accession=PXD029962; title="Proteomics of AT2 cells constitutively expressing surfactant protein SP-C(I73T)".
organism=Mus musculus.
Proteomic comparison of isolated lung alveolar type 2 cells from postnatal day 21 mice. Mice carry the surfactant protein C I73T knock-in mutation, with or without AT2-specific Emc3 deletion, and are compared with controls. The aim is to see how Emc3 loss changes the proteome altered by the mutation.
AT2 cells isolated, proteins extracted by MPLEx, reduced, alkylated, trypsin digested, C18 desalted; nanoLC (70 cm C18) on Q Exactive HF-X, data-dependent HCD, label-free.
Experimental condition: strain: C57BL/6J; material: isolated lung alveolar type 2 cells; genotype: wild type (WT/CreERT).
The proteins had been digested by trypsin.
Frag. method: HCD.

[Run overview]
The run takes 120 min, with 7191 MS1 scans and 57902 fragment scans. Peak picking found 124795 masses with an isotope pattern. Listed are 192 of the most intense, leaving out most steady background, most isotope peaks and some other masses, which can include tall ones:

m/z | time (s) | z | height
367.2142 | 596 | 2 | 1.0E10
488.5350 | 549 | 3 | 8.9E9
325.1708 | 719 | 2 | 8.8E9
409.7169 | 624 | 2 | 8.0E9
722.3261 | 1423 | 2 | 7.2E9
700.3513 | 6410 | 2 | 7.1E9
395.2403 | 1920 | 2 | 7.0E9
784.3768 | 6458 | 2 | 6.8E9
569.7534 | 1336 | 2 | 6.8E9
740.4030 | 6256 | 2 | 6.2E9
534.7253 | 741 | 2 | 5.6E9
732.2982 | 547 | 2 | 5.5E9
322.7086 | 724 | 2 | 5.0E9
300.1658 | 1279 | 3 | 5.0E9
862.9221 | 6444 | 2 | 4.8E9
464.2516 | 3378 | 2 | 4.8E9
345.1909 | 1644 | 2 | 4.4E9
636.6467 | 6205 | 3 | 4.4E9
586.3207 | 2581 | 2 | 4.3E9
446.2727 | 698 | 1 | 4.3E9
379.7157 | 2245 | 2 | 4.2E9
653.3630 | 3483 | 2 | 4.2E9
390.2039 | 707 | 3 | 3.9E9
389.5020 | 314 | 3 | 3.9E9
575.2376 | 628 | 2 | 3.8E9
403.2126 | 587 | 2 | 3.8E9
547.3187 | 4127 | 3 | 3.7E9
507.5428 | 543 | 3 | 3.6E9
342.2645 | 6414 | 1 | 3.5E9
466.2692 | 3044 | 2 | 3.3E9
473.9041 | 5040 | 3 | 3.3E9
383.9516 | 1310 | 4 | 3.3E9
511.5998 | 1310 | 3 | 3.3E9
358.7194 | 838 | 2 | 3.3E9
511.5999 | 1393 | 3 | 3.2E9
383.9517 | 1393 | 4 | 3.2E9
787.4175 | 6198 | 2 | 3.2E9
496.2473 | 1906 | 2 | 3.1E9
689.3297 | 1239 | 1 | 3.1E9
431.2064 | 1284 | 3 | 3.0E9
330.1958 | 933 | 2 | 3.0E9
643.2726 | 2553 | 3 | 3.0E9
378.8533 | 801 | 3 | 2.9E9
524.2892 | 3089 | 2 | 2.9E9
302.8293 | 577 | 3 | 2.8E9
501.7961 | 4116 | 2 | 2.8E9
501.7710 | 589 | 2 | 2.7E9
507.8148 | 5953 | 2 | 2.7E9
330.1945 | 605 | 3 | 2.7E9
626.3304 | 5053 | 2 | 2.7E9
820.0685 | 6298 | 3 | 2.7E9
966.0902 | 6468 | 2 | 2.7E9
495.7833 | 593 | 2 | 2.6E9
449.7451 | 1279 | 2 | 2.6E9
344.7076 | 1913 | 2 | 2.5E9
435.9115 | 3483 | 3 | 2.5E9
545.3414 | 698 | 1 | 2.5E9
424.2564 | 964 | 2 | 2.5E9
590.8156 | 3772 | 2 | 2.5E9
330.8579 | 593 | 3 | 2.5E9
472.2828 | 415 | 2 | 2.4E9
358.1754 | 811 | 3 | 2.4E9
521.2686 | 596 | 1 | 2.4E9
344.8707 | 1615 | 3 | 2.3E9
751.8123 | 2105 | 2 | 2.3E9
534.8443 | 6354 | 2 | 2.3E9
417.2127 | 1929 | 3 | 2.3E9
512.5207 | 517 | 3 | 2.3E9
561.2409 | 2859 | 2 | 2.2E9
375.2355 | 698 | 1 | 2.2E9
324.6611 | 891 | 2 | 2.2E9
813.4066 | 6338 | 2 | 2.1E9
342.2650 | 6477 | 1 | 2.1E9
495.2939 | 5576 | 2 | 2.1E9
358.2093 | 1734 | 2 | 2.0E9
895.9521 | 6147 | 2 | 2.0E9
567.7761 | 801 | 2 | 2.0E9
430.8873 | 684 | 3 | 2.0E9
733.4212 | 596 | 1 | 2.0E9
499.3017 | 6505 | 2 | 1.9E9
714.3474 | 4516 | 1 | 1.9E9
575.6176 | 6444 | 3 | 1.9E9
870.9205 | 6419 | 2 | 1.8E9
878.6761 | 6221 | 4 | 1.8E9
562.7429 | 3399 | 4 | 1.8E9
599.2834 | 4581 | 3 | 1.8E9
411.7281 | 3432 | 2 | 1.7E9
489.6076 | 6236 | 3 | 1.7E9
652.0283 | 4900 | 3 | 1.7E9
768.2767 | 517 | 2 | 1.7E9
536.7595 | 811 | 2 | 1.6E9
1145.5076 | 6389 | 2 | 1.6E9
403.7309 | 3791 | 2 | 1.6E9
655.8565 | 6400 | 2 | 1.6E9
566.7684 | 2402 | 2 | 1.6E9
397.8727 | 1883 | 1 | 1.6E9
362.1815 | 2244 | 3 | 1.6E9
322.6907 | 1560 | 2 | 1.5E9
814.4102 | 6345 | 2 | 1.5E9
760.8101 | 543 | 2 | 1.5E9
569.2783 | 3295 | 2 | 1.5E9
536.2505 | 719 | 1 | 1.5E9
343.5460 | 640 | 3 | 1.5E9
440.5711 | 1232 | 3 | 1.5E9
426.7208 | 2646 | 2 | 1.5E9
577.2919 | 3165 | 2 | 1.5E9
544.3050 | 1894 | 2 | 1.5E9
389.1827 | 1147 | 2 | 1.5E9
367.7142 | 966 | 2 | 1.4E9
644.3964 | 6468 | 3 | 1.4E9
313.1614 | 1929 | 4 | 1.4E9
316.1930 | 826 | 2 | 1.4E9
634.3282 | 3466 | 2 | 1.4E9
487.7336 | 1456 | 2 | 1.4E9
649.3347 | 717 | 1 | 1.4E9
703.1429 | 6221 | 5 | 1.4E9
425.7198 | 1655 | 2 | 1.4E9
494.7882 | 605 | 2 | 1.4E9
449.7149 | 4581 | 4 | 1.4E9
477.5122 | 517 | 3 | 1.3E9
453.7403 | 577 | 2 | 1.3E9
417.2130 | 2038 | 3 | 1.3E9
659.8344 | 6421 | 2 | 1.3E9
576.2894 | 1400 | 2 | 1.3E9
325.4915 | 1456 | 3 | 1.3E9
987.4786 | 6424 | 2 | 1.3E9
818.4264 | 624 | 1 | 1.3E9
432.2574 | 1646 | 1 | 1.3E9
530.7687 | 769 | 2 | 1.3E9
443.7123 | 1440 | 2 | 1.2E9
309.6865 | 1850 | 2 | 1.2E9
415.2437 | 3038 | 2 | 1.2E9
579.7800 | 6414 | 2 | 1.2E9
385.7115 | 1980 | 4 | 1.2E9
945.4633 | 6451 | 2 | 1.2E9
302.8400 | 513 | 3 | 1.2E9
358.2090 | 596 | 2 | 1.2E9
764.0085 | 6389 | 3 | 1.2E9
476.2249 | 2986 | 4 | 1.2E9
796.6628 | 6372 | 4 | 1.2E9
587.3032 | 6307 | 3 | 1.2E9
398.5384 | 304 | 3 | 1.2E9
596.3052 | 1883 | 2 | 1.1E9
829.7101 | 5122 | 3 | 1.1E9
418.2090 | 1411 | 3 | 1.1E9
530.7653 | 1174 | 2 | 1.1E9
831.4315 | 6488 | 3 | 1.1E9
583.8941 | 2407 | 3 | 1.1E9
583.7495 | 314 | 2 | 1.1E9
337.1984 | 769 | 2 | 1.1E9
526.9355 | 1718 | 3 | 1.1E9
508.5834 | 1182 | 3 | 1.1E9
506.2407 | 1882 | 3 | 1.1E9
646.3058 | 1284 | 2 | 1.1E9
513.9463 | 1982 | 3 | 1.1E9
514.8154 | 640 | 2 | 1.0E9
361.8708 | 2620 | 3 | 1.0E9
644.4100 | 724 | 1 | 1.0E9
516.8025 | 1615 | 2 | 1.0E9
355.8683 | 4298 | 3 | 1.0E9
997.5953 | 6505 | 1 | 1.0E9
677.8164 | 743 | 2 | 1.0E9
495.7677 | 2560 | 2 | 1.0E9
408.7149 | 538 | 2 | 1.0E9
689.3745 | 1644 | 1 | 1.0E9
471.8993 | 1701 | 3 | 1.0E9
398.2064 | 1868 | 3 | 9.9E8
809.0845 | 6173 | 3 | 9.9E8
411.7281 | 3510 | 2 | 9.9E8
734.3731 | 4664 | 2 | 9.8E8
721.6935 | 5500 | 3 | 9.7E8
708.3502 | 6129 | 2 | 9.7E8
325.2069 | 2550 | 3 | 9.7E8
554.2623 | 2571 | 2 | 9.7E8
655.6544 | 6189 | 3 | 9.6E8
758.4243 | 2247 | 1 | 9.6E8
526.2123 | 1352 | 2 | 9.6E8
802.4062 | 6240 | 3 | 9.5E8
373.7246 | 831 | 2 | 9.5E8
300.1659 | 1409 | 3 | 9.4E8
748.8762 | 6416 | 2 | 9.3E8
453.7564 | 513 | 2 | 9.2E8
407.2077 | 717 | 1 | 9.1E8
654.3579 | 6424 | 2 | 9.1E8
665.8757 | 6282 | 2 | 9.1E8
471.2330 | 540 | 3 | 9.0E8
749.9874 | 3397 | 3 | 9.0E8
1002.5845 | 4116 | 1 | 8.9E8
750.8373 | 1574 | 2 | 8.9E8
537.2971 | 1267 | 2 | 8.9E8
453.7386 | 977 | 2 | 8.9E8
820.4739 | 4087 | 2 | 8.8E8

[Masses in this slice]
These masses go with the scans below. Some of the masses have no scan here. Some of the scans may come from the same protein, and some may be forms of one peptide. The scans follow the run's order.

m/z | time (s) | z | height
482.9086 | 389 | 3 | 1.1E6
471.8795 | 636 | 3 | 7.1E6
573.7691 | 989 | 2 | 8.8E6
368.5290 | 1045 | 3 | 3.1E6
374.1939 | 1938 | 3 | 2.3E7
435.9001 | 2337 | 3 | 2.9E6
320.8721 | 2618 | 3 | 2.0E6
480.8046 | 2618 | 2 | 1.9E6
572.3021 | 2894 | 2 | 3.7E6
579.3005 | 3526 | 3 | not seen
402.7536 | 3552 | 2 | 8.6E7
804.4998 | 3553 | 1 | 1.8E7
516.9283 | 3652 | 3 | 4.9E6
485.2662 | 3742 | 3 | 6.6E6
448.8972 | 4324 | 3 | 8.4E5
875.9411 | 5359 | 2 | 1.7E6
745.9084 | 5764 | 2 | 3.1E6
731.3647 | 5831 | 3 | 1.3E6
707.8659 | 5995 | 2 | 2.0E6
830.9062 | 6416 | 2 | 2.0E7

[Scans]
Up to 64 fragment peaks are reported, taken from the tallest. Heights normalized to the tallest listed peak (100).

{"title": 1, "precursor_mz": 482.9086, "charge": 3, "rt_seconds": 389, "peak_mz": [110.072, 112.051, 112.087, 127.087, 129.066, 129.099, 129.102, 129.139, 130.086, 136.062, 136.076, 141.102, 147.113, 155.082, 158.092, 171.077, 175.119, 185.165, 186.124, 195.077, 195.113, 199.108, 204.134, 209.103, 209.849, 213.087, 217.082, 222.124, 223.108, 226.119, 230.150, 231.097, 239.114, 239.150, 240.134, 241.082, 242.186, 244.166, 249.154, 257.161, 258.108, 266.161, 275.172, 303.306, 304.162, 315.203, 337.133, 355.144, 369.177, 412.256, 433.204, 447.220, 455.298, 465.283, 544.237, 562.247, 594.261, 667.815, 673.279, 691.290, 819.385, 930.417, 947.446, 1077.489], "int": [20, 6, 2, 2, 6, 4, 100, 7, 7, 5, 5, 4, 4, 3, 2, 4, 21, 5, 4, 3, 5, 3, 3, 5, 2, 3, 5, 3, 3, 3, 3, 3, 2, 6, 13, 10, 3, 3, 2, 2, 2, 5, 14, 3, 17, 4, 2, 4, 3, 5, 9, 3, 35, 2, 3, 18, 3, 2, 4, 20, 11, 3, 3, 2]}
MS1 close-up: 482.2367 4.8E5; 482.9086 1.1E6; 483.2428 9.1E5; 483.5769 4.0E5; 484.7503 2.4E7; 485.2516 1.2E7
Top hit: LKEEQKEEEER
Est. probability: 0.98
Protein: DDRGK domain-containing protein 1 (Ddrgk1, Q80WW9)
Annotated peaks: 175.119 [y1] | 691.290 [y5] | 562.247 [y4] | 304.162 [y2] | 819.385 [y6] | 433.204 [y3] | 673.279 [y5-H2O] | 930.417 [y7-NH3] | 594.261 [y9-H2O 2+] | 544.237 [y4-H2O] | 947.446 [y7] | 242.186 [b2] | 112.087 [immonium R-NH3] | 158.092 [y1-NH3]

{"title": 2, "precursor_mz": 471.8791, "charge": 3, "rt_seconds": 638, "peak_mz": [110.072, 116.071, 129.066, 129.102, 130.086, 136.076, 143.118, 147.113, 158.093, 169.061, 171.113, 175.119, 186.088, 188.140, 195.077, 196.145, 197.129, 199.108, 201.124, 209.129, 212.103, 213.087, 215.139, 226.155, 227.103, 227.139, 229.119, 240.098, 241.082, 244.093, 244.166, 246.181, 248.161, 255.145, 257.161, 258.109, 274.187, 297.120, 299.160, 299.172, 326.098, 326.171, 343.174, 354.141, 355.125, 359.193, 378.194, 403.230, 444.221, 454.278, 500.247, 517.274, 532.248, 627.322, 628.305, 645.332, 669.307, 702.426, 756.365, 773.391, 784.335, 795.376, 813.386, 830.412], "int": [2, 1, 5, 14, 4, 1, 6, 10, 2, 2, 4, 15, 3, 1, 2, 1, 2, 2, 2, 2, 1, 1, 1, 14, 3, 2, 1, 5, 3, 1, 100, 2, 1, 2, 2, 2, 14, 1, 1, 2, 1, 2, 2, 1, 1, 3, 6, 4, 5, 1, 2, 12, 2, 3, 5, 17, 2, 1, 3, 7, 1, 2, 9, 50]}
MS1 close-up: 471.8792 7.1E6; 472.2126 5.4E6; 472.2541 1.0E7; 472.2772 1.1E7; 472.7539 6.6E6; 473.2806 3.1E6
Top hit: AVEQAMDHNQDR
Est. probability: 0.90
Protein: Leucine-rich repeat-containing protein 45 (Lrrc45, Q8CIM1)
Annotated peaks: 175.119 [y1] | 143.118 [a2] | 171.113 [b2] | 158.093 [y1-NH3] | 669.307 [y5] | 532.248 [y4] | 110.072 [immonium H] | 784.335 [y6]
Likely also present: IGQQNEVR/2 at m/z 472.25, with 274.187 [y2] | 299.172 [b3] | 403.230 [y3] | 517.274 [y4] | 645.332 [y5] | 773.391 [y6] | 830.412 [y7]

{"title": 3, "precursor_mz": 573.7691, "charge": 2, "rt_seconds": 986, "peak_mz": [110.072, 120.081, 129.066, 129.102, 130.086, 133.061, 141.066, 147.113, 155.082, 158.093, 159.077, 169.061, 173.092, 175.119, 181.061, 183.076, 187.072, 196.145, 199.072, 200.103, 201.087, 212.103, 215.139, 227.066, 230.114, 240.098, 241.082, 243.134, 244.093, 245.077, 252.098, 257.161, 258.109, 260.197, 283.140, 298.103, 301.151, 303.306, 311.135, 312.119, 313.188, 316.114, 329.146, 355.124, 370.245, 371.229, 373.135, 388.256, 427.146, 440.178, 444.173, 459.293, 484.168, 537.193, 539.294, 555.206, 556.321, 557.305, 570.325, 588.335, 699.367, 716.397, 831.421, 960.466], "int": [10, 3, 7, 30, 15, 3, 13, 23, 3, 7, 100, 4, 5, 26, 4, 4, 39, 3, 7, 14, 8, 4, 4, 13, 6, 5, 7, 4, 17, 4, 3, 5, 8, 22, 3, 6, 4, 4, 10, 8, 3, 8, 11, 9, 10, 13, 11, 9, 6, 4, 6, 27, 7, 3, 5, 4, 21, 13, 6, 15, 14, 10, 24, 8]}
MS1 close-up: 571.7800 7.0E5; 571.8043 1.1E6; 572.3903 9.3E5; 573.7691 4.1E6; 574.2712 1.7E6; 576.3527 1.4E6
Top hit: DAEDQEAQLK
Est. probability: 0.99
Protein: Nuclear migration protein nudC (Nudc, O35685)
Annotated peaks: 159.077 [a2] | 187.072 [b2] | 129.102 [y1-H2O] | 459.293 [y4] | 831.421 [y7] | 147.113 [y1] | 260.197 [y2] | 244.093 [int(DQ)] | 130.086 [y1-NH3] | 588.335 [y5] | 699.367 [y6-NH3] | 200.103 [int(AQ)] | 371.229 [y3-NH3] | 227.066 [int(ED-H2O)] | 329.146 [int(QEA)] | 373.135 [int(EDQ)] | 311.135 [int(QEA-H2O)] | 716.397 [y6] | 370.245 [y3-H2O] | 355.124 [int(EDQ-H2O)] | 388.256 [y3] | 960.466 [y8] | 201.087 [int(AE)] | 258.109 [int(QE)] | 316.114 [b3] | 570.325 [y5-H2O] | 298.103 [b3-H2O] | 230.114 [int(QE-CO)] | 444.173 [int(AEDQ)] | 240.098 [int(QE-H2O)] | 173.092 [int(AE-CO)] | 169.061 [b2-H2O] | 245.077 [int(ED)] | 183.076 [int(AE-H2O)] | 313.188 [int(AQL)]

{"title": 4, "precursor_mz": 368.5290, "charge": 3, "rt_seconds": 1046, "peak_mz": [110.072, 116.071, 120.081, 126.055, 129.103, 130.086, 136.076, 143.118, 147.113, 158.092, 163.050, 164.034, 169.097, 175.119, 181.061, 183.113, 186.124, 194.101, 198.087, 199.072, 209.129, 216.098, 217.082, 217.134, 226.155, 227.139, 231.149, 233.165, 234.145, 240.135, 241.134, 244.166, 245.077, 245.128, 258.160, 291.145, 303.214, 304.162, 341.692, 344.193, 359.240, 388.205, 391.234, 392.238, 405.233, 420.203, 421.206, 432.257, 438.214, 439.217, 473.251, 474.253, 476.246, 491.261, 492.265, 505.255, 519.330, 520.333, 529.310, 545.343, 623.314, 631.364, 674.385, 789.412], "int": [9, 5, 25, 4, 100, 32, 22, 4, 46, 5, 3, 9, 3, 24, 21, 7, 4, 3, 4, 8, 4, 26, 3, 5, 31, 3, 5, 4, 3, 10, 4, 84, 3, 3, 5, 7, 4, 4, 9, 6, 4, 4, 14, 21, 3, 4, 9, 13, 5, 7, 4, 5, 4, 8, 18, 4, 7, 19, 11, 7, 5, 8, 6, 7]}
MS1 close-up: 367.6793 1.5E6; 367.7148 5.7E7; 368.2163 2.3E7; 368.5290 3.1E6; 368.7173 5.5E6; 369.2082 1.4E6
Top hit: SQVDELERK
Est. probability: 0.99
Protein: Leucine-rich repeat-containing protein 45 (Lrrc45, Q8CIM1)
Annotated peaks: 129.103 [y1-H2O] | 147.113 [y1] | 130.086 [y1-NH3] | 216.098 [b2] | 432.257 [y3] | 199.072 [b2-NH3] | 789.412 [y6] | 545.343 [y4] | 674.385 [y5] | 303.214 [y2] | 198.087 [b2-H2O]

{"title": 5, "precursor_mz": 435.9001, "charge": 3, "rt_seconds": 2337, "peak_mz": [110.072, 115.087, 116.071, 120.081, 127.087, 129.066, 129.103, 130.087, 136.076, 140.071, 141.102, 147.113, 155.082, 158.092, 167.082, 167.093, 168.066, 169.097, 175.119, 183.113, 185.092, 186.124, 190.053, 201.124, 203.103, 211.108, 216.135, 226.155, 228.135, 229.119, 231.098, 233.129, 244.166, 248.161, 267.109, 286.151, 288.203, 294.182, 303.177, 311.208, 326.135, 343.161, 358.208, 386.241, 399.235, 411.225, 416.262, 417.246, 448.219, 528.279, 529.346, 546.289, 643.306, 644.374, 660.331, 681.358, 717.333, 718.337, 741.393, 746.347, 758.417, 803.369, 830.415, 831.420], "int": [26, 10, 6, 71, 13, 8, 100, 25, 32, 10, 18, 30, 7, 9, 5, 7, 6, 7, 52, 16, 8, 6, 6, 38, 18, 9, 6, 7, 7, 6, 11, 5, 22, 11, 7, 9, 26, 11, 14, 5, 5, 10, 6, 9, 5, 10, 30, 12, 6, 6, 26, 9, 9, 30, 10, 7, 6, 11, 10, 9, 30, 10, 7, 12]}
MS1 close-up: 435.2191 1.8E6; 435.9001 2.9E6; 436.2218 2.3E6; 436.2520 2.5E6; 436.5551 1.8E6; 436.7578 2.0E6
Top hit: SKLGPYNEELR
Est. probability: 0.99
Protein: Tubulin-folding cofactor B (Tbcb, Q9D1E6)
Annotated peaks: 175.119 [y1] | 136.076 [immonium Y] | 288.203 [y2] | 417.246 [y3] | 660.331 [y5] | 386.241 [b4] | 158.092 [y1-NH3] | 546.289 [y4] | 643.306 [y5-NH3] | 528.279 [y4-H2O] | 216.135 [b2] | 399.235 [y3-H2O] | 311.208 [b3-H2O]
Likely also present: LNDLIQR/2 at m/z 436.25, with 228.135 [b2] | 303.177 [y2] | 343.161 [b3] | 416.262 [y3] | 529.346 [y4] | 644.374 [y5] | 758.417 [y6]

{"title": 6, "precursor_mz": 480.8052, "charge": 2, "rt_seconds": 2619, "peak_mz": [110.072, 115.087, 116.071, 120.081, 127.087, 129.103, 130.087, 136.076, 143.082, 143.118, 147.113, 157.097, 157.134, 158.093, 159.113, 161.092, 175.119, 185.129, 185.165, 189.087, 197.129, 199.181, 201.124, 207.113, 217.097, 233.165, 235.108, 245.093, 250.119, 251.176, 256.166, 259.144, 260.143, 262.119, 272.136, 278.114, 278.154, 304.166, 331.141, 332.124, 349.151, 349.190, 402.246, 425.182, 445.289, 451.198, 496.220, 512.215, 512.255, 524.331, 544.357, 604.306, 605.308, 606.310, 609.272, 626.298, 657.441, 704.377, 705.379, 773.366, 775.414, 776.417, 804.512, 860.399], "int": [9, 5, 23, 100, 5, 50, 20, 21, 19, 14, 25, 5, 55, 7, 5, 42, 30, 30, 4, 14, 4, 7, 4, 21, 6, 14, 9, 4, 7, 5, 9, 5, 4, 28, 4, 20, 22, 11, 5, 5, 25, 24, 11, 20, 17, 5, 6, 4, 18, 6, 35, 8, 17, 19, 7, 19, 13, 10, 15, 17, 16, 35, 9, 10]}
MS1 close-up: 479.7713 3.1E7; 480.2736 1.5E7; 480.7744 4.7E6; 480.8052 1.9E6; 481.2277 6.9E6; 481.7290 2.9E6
Top hit: GVFIVAAKR
Est. probability: 0.99
Protein: 3-ketoacyl-CoA thiolase, mitochondrial (Acaa2, Q8BWT1)
Annotated peaks: 120.081 [immonium F] | 129.103 [a2] | 544.357 [y5] | 175.119 [y1] | 445.289 [y4] | 657.441 [y6] | 304.166 [b3] | 804.512 [y7] | 158.093 [y1-NH3] | 157.097 [b2]
Likely also present: TSFNYAMK/2 at m/z 481.23, with 147.113 [y1] | 189.087 [b2] | 278.154 [y2] | 349.190 [y3] | 512.255 [y4] | 626.298 [y5] | 773.366 [y6] | 860.399 [y7]

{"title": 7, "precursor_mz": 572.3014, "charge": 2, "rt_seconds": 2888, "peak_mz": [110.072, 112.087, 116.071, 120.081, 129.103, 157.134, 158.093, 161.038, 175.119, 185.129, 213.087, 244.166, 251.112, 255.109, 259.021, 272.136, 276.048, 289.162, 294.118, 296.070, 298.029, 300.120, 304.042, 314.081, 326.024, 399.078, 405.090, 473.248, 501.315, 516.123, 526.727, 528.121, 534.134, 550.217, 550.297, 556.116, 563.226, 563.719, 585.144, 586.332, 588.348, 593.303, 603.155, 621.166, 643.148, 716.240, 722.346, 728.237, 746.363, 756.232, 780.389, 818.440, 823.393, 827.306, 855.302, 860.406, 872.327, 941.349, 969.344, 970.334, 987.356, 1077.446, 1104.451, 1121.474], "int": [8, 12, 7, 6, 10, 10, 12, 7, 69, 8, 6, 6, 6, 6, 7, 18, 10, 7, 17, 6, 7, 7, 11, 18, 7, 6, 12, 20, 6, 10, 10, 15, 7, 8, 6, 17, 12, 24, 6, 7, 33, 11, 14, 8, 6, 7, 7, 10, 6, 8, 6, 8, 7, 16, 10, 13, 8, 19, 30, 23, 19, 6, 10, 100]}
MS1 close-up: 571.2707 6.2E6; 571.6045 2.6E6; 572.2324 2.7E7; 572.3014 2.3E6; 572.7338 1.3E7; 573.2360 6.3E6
Top hit: ALVNC(cam)LPSNR
Est. probability: 0.99
Protein: Leucine-rich repeat-containing protein 45 (Lrrc45, Q8CIM1)
Annotated peaks: 175.119 [y1] | 473.248 [y4] | 272.136 [y2-NH3] | 860.406 [y7] | 112.087 [immonium R-NH3] | 158.093 [y1-NH3] | 157.134 [a2] | 185.129 [b2] | 289.162 [y2] | 586.332 [y5] | 746.363 [y6]

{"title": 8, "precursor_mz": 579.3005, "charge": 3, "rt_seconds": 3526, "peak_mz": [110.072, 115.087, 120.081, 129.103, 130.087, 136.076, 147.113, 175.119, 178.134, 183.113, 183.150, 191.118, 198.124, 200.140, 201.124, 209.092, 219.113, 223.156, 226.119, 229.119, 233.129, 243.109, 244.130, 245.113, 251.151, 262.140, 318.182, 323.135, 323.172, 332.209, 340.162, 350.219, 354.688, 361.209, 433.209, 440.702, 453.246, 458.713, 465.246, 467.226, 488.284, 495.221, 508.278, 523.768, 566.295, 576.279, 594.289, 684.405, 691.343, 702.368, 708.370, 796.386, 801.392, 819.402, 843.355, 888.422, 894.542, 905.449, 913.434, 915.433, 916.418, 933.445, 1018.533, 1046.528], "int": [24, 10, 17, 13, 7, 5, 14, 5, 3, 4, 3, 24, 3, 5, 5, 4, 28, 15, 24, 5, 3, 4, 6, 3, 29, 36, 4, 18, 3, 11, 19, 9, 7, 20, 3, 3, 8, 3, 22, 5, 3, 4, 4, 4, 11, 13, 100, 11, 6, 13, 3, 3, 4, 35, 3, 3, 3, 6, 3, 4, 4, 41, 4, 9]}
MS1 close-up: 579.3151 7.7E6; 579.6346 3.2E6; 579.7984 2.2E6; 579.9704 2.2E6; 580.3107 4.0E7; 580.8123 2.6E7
Top hit: KDAATYWPLNWRSK
Est. probability: 0.70
Protein: Putative E3 ubiquitin-protein ligase UBR7 (Ubr7, Q8BU04), if the peptide is right
Annotated peaks: 933.445 [b8] | 226.119 [b2-H2O] | 147.113 [y1] | 129.103 [y1-H2O] | 702.368 [y11-H2O 2+] | 1046.528 [b9] | 130.087 [y1-NH3] | 905.449 [a8] | 244.130 [b2] | 136.076 [immonium Y] | 467.226 [b8 2+] | 916.418 [b8-NH3] | 915.433 [b8-H2O] | 1018.533 [a9] | 523.768 [b9 2+] | 458.713 [b8-NH3 2+]

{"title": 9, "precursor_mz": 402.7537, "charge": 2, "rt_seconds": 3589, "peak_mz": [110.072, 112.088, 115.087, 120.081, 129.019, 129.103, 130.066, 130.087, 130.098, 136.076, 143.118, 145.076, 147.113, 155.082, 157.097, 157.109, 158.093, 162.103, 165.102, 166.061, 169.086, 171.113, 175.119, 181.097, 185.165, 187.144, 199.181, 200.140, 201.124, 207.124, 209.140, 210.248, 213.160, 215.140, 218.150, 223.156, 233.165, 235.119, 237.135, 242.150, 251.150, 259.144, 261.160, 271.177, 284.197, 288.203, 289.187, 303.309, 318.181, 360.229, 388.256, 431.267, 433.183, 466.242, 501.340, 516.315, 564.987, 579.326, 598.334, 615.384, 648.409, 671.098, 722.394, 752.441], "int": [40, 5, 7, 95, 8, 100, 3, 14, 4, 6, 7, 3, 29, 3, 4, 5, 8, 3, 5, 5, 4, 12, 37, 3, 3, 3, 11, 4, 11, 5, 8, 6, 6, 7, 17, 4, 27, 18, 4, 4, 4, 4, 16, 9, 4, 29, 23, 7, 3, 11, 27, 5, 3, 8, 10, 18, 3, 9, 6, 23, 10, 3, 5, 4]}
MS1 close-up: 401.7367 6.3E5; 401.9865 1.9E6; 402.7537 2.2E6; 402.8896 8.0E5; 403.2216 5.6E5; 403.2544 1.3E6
Compared with scan 6, this peptide measures about 156.10 Da lighter. Shared peaks include that scan's b2. Moved by the same mass: that scan's y4 to 289.187 (y3 here), y5 to 388.256 (y4 here), y6 to 501.340 (y5 here), y7 to 648.409 (y6 here).
Top hit: GVFIVAAK
Est. probability: 0.99
Protein: 3-ketoacyl-CoA thiolase, mitochondrial (Acaa2, Q8BWT1)
Annotated peaks: 129.103 [a2] | 120.081 [immonium F] | 147.113 [y1] | 388.256 [y4] | 233.165 [int(FI-CO)] | 289.187 [y3] | 516.315 [b5] | 218.150 [y2] | 261.160 [int(FI)] | 130.087 [y1-NH3] | 171.113 [int(VA)] | 201.124 [y2-NH3] | 360.229 [int(VFI)] | 648.409 [y6] | 501.340 [y5] | 271.177 [y3-H2O] | 143.118 [int(VA-CO)] | 213.160 [int(IV)] | 431.267 [int(FIVA)] | 242.150 [int(VAA)] | 200.140 [y2-H2O] | 157.097 [b2] | 284.197 [int(IVA)] | 185.165 [int(IV-CO)]

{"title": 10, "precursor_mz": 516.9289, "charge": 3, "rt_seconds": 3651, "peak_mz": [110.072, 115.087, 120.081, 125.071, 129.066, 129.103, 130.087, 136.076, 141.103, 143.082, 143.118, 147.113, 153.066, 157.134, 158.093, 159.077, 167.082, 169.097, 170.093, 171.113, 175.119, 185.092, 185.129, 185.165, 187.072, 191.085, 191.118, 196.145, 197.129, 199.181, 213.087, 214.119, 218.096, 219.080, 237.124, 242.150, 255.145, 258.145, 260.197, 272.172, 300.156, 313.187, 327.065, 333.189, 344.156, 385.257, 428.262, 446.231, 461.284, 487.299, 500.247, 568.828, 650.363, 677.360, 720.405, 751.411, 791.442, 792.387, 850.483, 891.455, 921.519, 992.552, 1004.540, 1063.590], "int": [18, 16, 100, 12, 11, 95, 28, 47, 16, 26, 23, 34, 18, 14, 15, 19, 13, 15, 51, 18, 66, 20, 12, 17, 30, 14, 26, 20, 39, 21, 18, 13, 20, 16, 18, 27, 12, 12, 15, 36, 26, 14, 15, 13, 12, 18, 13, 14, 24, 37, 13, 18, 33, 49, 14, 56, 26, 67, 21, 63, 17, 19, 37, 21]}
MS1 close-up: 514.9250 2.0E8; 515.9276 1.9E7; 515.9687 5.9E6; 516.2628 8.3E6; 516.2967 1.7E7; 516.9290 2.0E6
Top hit: NMDAIIVDSEKTGR
Est. probability: 0.99
Protein: Structural maintenance of chromosomes protein 1A (Smc1a, Q9CU62)
Annotated peaks: 792.387 [y7] | 175.119 [y1] | 891.455 [y8] | 677.360 [y6] | 1004.540 [y9] | 300.156 [int(DAI)] | 461.284 [y4] | 218.096 [a2] | 158.093 [y1-NH3] | 446.231 [y8 2+] | 333.189 [y3]
Likely also present: APSMVAAAVTYSKPR/3 at m/z 516.95, with 169.097 [b2] | 272.172 [y2] | 487.299 [y4] | 650.363 [y5] | 751.411 [y6] | 850.483 [y7] | 921.519 [y8] | 992.552 [y9] | 1063.590 [y10]

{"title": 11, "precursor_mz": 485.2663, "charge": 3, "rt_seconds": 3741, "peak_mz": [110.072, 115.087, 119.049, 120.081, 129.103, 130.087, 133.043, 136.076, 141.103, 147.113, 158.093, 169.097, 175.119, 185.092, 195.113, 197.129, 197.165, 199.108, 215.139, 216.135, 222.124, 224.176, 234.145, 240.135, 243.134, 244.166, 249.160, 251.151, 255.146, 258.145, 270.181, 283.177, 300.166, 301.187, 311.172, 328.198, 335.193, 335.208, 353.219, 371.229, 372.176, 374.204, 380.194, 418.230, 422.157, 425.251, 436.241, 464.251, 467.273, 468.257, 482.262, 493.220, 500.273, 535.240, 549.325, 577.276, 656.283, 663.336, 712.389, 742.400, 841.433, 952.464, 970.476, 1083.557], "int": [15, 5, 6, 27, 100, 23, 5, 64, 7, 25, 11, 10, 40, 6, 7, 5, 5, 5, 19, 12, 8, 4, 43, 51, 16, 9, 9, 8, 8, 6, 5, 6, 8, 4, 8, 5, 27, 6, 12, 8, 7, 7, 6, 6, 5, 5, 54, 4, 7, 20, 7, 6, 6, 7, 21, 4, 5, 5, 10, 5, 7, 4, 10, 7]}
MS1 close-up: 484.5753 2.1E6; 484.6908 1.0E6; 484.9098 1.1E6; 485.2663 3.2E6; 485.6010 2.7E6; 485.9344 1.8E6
Top hit: IEKLEEYITTSK
Est. probability: 0.99
Protein: Structural maintenance of chromosomes protein 1A (Smc1a, Q9CU62)
Annotated peaks: 129.103 [y1-H2O] | 136.076 [immonium Y] | 436.241 [y4] | 240.135 [int(EK-H2O)] | 234.145 [y2] | 335.193 [y3] | 147.113 [y1] | 130.087 [y1-NH3] | 549.325 [y5] | 215.139 [a2] | 243.134 [b2] | 353.219 [b3-H2O] | 216.135 [y2-H2O] | 970.476 [y8] | 712.389 [y6] | 371.229 [b3] | 372.176 [int(LEE)] | 1083.557 [y9] | 841.433 [y7] | 535.240 [int(LEEY)] | 418.230 [y4-H2O] | 258.145 [int(EK)] | 500.273 [int(EKLE)] | 742.400 [b6] | 422.157 [int(EEY)] | 952.464 [y8-H2O]

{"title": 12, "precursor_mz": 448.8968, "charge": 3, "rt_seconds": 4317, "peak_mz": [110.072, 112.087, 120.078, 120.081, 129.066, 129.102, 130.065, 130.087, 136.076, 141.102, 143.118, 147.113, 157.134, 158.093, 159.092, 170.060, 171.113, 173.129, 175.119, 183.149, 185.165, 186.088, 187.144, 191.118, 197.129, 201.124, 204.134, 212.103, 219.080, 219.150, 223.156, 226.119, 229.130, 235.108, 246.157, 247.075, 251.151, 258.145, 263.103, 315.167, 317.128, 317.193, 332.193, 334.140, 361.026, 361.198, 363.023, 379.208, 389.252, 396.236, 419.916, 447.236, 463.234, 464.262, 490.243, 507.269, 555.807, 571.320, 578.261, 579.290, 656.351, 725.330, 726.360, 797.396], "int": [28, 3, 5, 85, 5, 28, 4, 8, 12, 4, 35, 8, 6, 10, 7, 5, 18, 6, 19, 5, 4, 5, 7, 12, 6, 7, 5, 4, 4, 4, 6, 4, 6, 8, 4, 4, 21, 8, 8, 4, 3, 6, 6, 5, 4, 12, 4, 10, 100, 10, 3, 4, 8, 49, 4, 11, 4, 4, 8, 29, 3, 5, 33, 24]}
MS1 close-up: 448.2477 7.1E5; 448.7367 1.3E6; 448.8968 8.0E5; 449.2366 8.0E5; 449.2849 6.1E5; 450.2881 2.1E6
Top hit: HLQQLFDMGQK
Est. probability: 0.99
Protein: Hydroxylysine kinase (Hykk, Q5U5V2)
Annotated peaks: 120.081 [immonium F] | 129.102 [y1-H2O] | 110.072 [immonium H] | 251.151 [b2] | 361.198 [b3-H2O] | 507.269 [b4] | 379.208 [b3] | 578.261 [y5] | 130.087 [y1-NH3] | 463.234 [y4] | 147.113 [y1] | 258.145 [y2-NH3] | 223.156 [a2] | 332.193 [y3] | 725.330 [y6] | 315.167 [y3-NH3] | 490.243 [b4-NH3] | 317.128 [int(MGQ)]
Likely also present: VAFDFAAR/2 at m/z 448.74, with 171.113 [b2] | 175.119 [y1] | 246.157 [y2] | 317.193 [y3] | 464.262 [y4] | 579.290 [y5] | 726.360 [y6] | 797.396 [y7]

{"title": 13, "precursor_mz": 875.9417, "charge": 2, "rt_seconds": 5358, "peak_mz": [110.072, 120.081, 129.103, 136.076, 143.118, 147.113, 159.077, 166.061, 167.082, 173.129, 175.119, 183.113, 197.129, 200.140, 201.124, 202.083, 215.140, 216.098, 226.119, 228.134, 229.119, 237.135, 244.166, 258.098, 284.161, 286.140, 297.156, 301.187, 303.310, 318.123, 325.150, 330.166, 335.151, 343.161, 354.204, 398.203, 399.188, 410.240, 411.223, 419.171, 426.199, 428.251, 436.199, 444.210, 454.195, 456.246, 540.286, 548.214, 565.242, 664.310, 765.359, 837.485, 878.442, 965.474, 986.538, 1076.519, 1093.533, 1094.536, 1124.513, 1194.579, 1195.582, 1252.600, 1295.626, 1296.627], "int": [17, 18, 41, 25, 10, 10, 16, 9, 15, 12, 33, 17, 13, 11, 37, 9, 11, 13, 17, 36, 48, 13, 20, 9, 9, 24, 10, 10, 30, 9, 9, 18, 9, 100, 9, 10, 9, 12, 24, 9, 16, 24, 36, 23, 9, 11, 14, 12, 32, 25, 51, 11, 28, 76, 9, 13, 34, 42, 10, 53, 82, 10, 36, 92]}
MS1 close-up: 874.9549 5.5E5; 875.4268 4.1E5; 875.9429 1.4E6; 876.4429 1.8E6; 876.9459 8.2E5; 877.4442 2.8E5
Top hit: GGLDLTTQSLTVETC(cam)R
Est. probability: 0.99
Protein: Leucine-rich repeat-containing protein 45 (Lrrc45, Q8CIM1)
Annotated peaks: 343.161 [b4] | 965.474 [y8] | 1194.579 [y10] | 765.359 [y6] | 229.119 [int(LD)] | 1094.536 [y9 M+1] | 201.124 [int(SL)] | 436.199 [y3] | 228.134 [b3] | 1295.626 [y11] | 1093.533 [y9] | 175.119 [y1] | 565.242 [y4] | 878.442 [y7] | 664.310 [y5] | 286.140 [int(GLD)] | 428.251 [a5] | 330.166 [int(DLT)] | 183.113 [int(SL-H2O)] | 197.129 [int(LT-H2O)] | 216.098 [int(QS)] | 173.129 [int(SL-CO)] | 548.214 [y4-NH3] | 456.246 [b5] | 200.140 [a3] | 215.140 [int(LT)] | 325.150 [b4-H2O] | 335.151 [y2] | 419.171 [y3-NH3] | 318.123 [y2-NH3]

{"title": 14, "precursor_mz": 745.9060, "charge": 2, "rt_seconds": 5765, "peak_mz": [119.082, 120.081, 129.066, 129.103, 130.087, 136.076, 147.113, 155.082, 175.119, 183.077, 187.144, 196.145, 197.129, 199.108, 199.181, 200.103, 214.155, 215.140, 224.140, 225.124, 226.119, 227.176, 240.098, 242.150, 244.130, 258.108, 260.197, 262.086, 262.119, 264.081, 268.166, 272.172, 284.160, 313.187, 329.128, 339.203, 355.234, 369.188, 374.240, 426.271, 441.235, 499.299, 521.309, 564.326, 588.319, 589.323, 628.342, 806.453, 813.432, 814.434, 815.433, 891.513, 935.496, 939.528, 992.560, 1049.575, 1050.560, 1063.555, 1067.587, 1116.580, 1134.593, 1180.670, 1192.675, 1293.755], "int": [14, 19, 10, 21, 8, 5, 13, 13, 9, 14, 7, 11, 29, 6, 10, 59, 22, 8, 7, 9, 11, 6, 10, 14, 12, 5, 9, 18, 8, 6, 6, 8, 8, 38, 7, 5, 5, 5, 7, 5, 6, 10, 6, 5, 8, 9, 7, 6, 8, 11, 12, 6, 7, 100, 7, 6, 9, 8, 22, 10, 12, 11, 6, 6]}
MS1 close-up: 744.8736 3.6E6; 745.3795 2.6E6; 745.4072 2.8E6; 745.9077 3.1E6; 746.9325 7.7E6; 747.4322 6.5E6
Top hit: AATLAQELEKFNR
Est. probability: 0.90
Protein: Structural maintenance of chromosomes protein 1A (Smc1a, Q9CU62)
Annotated peaks: 120.081 [immonium F] | 244.130 [b3] | 1134.593 [y9] | 226.119 [b3-H2O] | 1116.580 [y9-H2O] | 175.119 [y1] | 1063.555 [y8] | 935.496 [y7] | 806.453 [y6] | 339.203 [b4-H2O] | 564.326 [y4]

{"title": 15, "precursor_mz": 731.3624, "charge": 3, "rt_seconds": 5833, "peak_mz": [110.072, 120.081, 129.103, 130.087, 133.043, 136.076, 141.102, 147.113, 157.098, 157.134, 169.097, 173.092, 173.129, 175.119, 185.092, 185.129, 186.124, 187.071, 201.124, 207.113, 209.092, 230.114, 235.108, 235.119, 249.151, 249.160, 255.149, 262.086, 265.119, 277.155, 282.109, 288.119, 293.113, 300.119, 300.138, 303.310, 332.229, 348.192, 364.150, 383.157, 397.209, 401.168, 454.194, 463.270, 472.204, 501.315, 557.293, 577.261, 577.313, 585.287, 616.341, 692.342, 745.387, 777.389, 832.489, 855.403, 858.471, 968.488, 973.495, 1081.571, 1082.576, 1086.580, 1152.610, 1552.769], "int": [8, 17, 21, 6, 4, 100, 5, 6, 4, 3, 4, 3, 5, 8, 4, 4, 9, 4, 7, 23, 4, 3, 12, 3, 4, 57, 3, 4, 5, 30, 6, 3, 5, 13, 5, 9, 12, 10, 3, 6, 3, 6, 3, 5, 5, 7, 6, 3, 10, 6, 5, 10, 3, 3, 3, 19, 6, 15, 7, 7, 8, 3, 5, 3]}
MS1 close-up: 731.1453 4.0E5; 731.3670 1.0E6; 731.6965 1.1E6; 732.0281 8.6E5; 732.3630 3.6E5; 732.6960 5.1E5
Top hit: LYAYEPSDTALLYDNMK(cam)K
Est. probability: 0.75
Protein: Anterior gradient protein 2 homolog (Agr2, O88312), if the peptide is right
Annotated peaks: 136.076 [immonium Y] | 249.160 [a2] | 277.155 [b2] | 207.113 [int(YA-CO)] | 129.103 [y1-H2O] | 855.403 [y6] | 968.488 [y7] | 300.119 [int(PSD)] | 235.108 [int(YA)] | 332.229 [y2] | 348.192 [b3] | 692.342 [y5] | 577.313 [y4] | 1082.576 [y8 M+1] | 1081.571 [y8] | 585.287 [int(PSDTAL)] | 130.087 [y1-NH3] | 282.109 [int(PSD-H2O)] | 147.113 [y1] | 401.168 [int(PSDT)] | 293.113 [int(YE)] | 463.270 [y3] | 472.204 [int(PSDTA)] | 265.119 [int(YE-CO)] | 1152.610 [y9] | 185.092 [int(PS)] | 185.129 [int(AL)] | 157.098 [int(PS-CO)] | 157.134 [int(AL-CO)] | 1552.769 [y13] | 288.119 [int(DTA)] | 364.150 [int(AYE)] | 173.092 [int(TA)]

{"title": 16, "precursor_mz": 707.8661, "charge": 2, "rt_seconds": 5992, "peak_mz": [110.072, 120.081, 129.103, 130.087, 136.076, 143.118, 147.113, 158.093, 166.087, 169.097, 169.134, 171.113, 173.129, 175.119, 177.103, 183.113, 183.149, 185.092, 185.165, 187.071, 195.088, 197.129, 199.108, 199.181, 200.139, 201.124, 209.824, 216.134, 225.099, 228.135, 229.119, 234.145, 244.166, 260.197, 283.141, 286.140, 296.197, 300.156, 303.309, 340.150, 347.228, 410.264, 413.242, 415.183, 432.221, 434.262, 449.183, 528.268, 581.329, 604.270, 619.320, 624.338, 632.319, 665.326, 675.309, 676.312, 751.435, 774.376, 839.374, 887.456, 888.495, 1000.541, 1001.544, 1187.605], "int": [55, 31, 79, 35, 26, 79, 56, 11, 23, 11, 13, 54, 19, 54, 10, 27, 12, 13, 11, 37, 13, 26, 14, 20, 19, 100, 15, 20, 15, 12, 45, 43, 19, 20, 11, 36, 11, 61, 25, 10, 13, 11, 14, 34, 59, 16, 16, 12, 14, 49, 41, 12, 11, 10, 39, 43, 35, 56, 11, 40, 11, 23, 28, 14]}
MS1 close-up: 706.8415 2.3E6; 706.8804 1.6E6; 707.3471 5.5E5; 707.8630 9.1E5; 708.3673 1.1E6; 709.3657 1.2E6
Top hit: DLGELLVAGDQER
Est. probability: 0.99
Protein: Leucine-rich repeat-containing protein 45 (Lrrc45, Q8CIM1)
Annotated peaks: 201.124 [a2] | 300.156 [int(LGE)] | 432.221 [y3] | 774.376 [y7] | 175.119 [y1] | 604.270 [y5] | 229.119 [b2] | 887.456 [y8] | 675.309 [y6] | 286.140 [b3] | 415.183 [b4] | 1001.544 [y9 M+1] | 1000.541 [y9] | 413.242 [int(LGEL)] | 528.268 [b5] | 228.135 [int(VAG)] | 158.093 [y1-NH3]

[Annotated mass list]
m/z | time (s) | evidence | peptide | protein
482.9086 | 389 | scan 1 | LKEEQKEEEER | Ddrgk1
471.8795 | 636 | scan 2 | AVEQAMDHNQDR | Lrrc45
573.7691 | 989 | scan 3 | DAEDQEAQLK | Nudc
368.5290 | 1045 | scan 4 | SQVDELERK | Lrrc45
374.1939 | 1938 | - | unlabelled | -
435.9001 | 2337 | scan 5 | SKLGPYNEELR | Tbcb
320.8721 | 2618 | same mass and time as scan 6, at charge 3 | GVFIVAAKR | Acaa2
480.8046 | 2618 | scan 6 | GVFIVAAKR | Acaa2
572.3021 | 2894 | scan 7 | ALVNC(cam)LPSNR | Lrrc45
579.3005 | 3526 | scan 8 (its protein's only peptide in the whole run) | KDAATYWPLNWRSK (uncertain) | Ubr7, if the peptide is right (rests on one peptide)
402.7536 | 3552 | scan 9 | GVFIVAAK | Acaa2
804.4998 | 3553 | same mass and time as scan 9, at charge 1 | GVFIVAAK | Acaa2
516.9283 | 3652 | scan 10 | NMDAIIVDSEKTGR | Smc1a
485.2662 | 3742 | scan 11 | IEKLEEYITTSK | Smc1a
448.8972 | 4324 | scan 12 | HLQQLFDMGQK | Hykk
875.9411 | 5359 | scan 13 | GGLDLTTQSLTVETC(cam)R | Lrrc45
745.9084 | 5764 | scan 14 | AATLAQELEKFNR | Smc1a
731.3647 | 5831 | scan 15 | LYAYEPSDTALLYDNMK(cam)K (uncertain) | Agr2, if the peptide is right
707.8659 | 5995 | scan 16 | DLGELLVAGDQER | Lrrc45
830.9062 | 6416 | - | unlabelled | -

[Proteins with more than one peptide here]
- Scans 2, 4, 7, 13 and 16: 5 peptides of Leucine-rich repeat-containing protein 45 (Lrrc45, Q8CIM1). These scans cover residues 33-48, 191-200, 219-230, 321-333 and 374-382 of its 670 residues.
- Scans 6 and 9: 2 peptides of 3-ketoacyl-CoA thiolase, mitochondrial (Acaa2, Q8BWT1). These scans cover residues 6-14 of its 397 residues.
- Scans 10, 11 and 14: 3 peptides of Structural maintenance of chromosomes protein 1A (Smc1a, Q9CU62). These scans cover residues 386-398, 435-446 and 541-554 of its 1233 residues.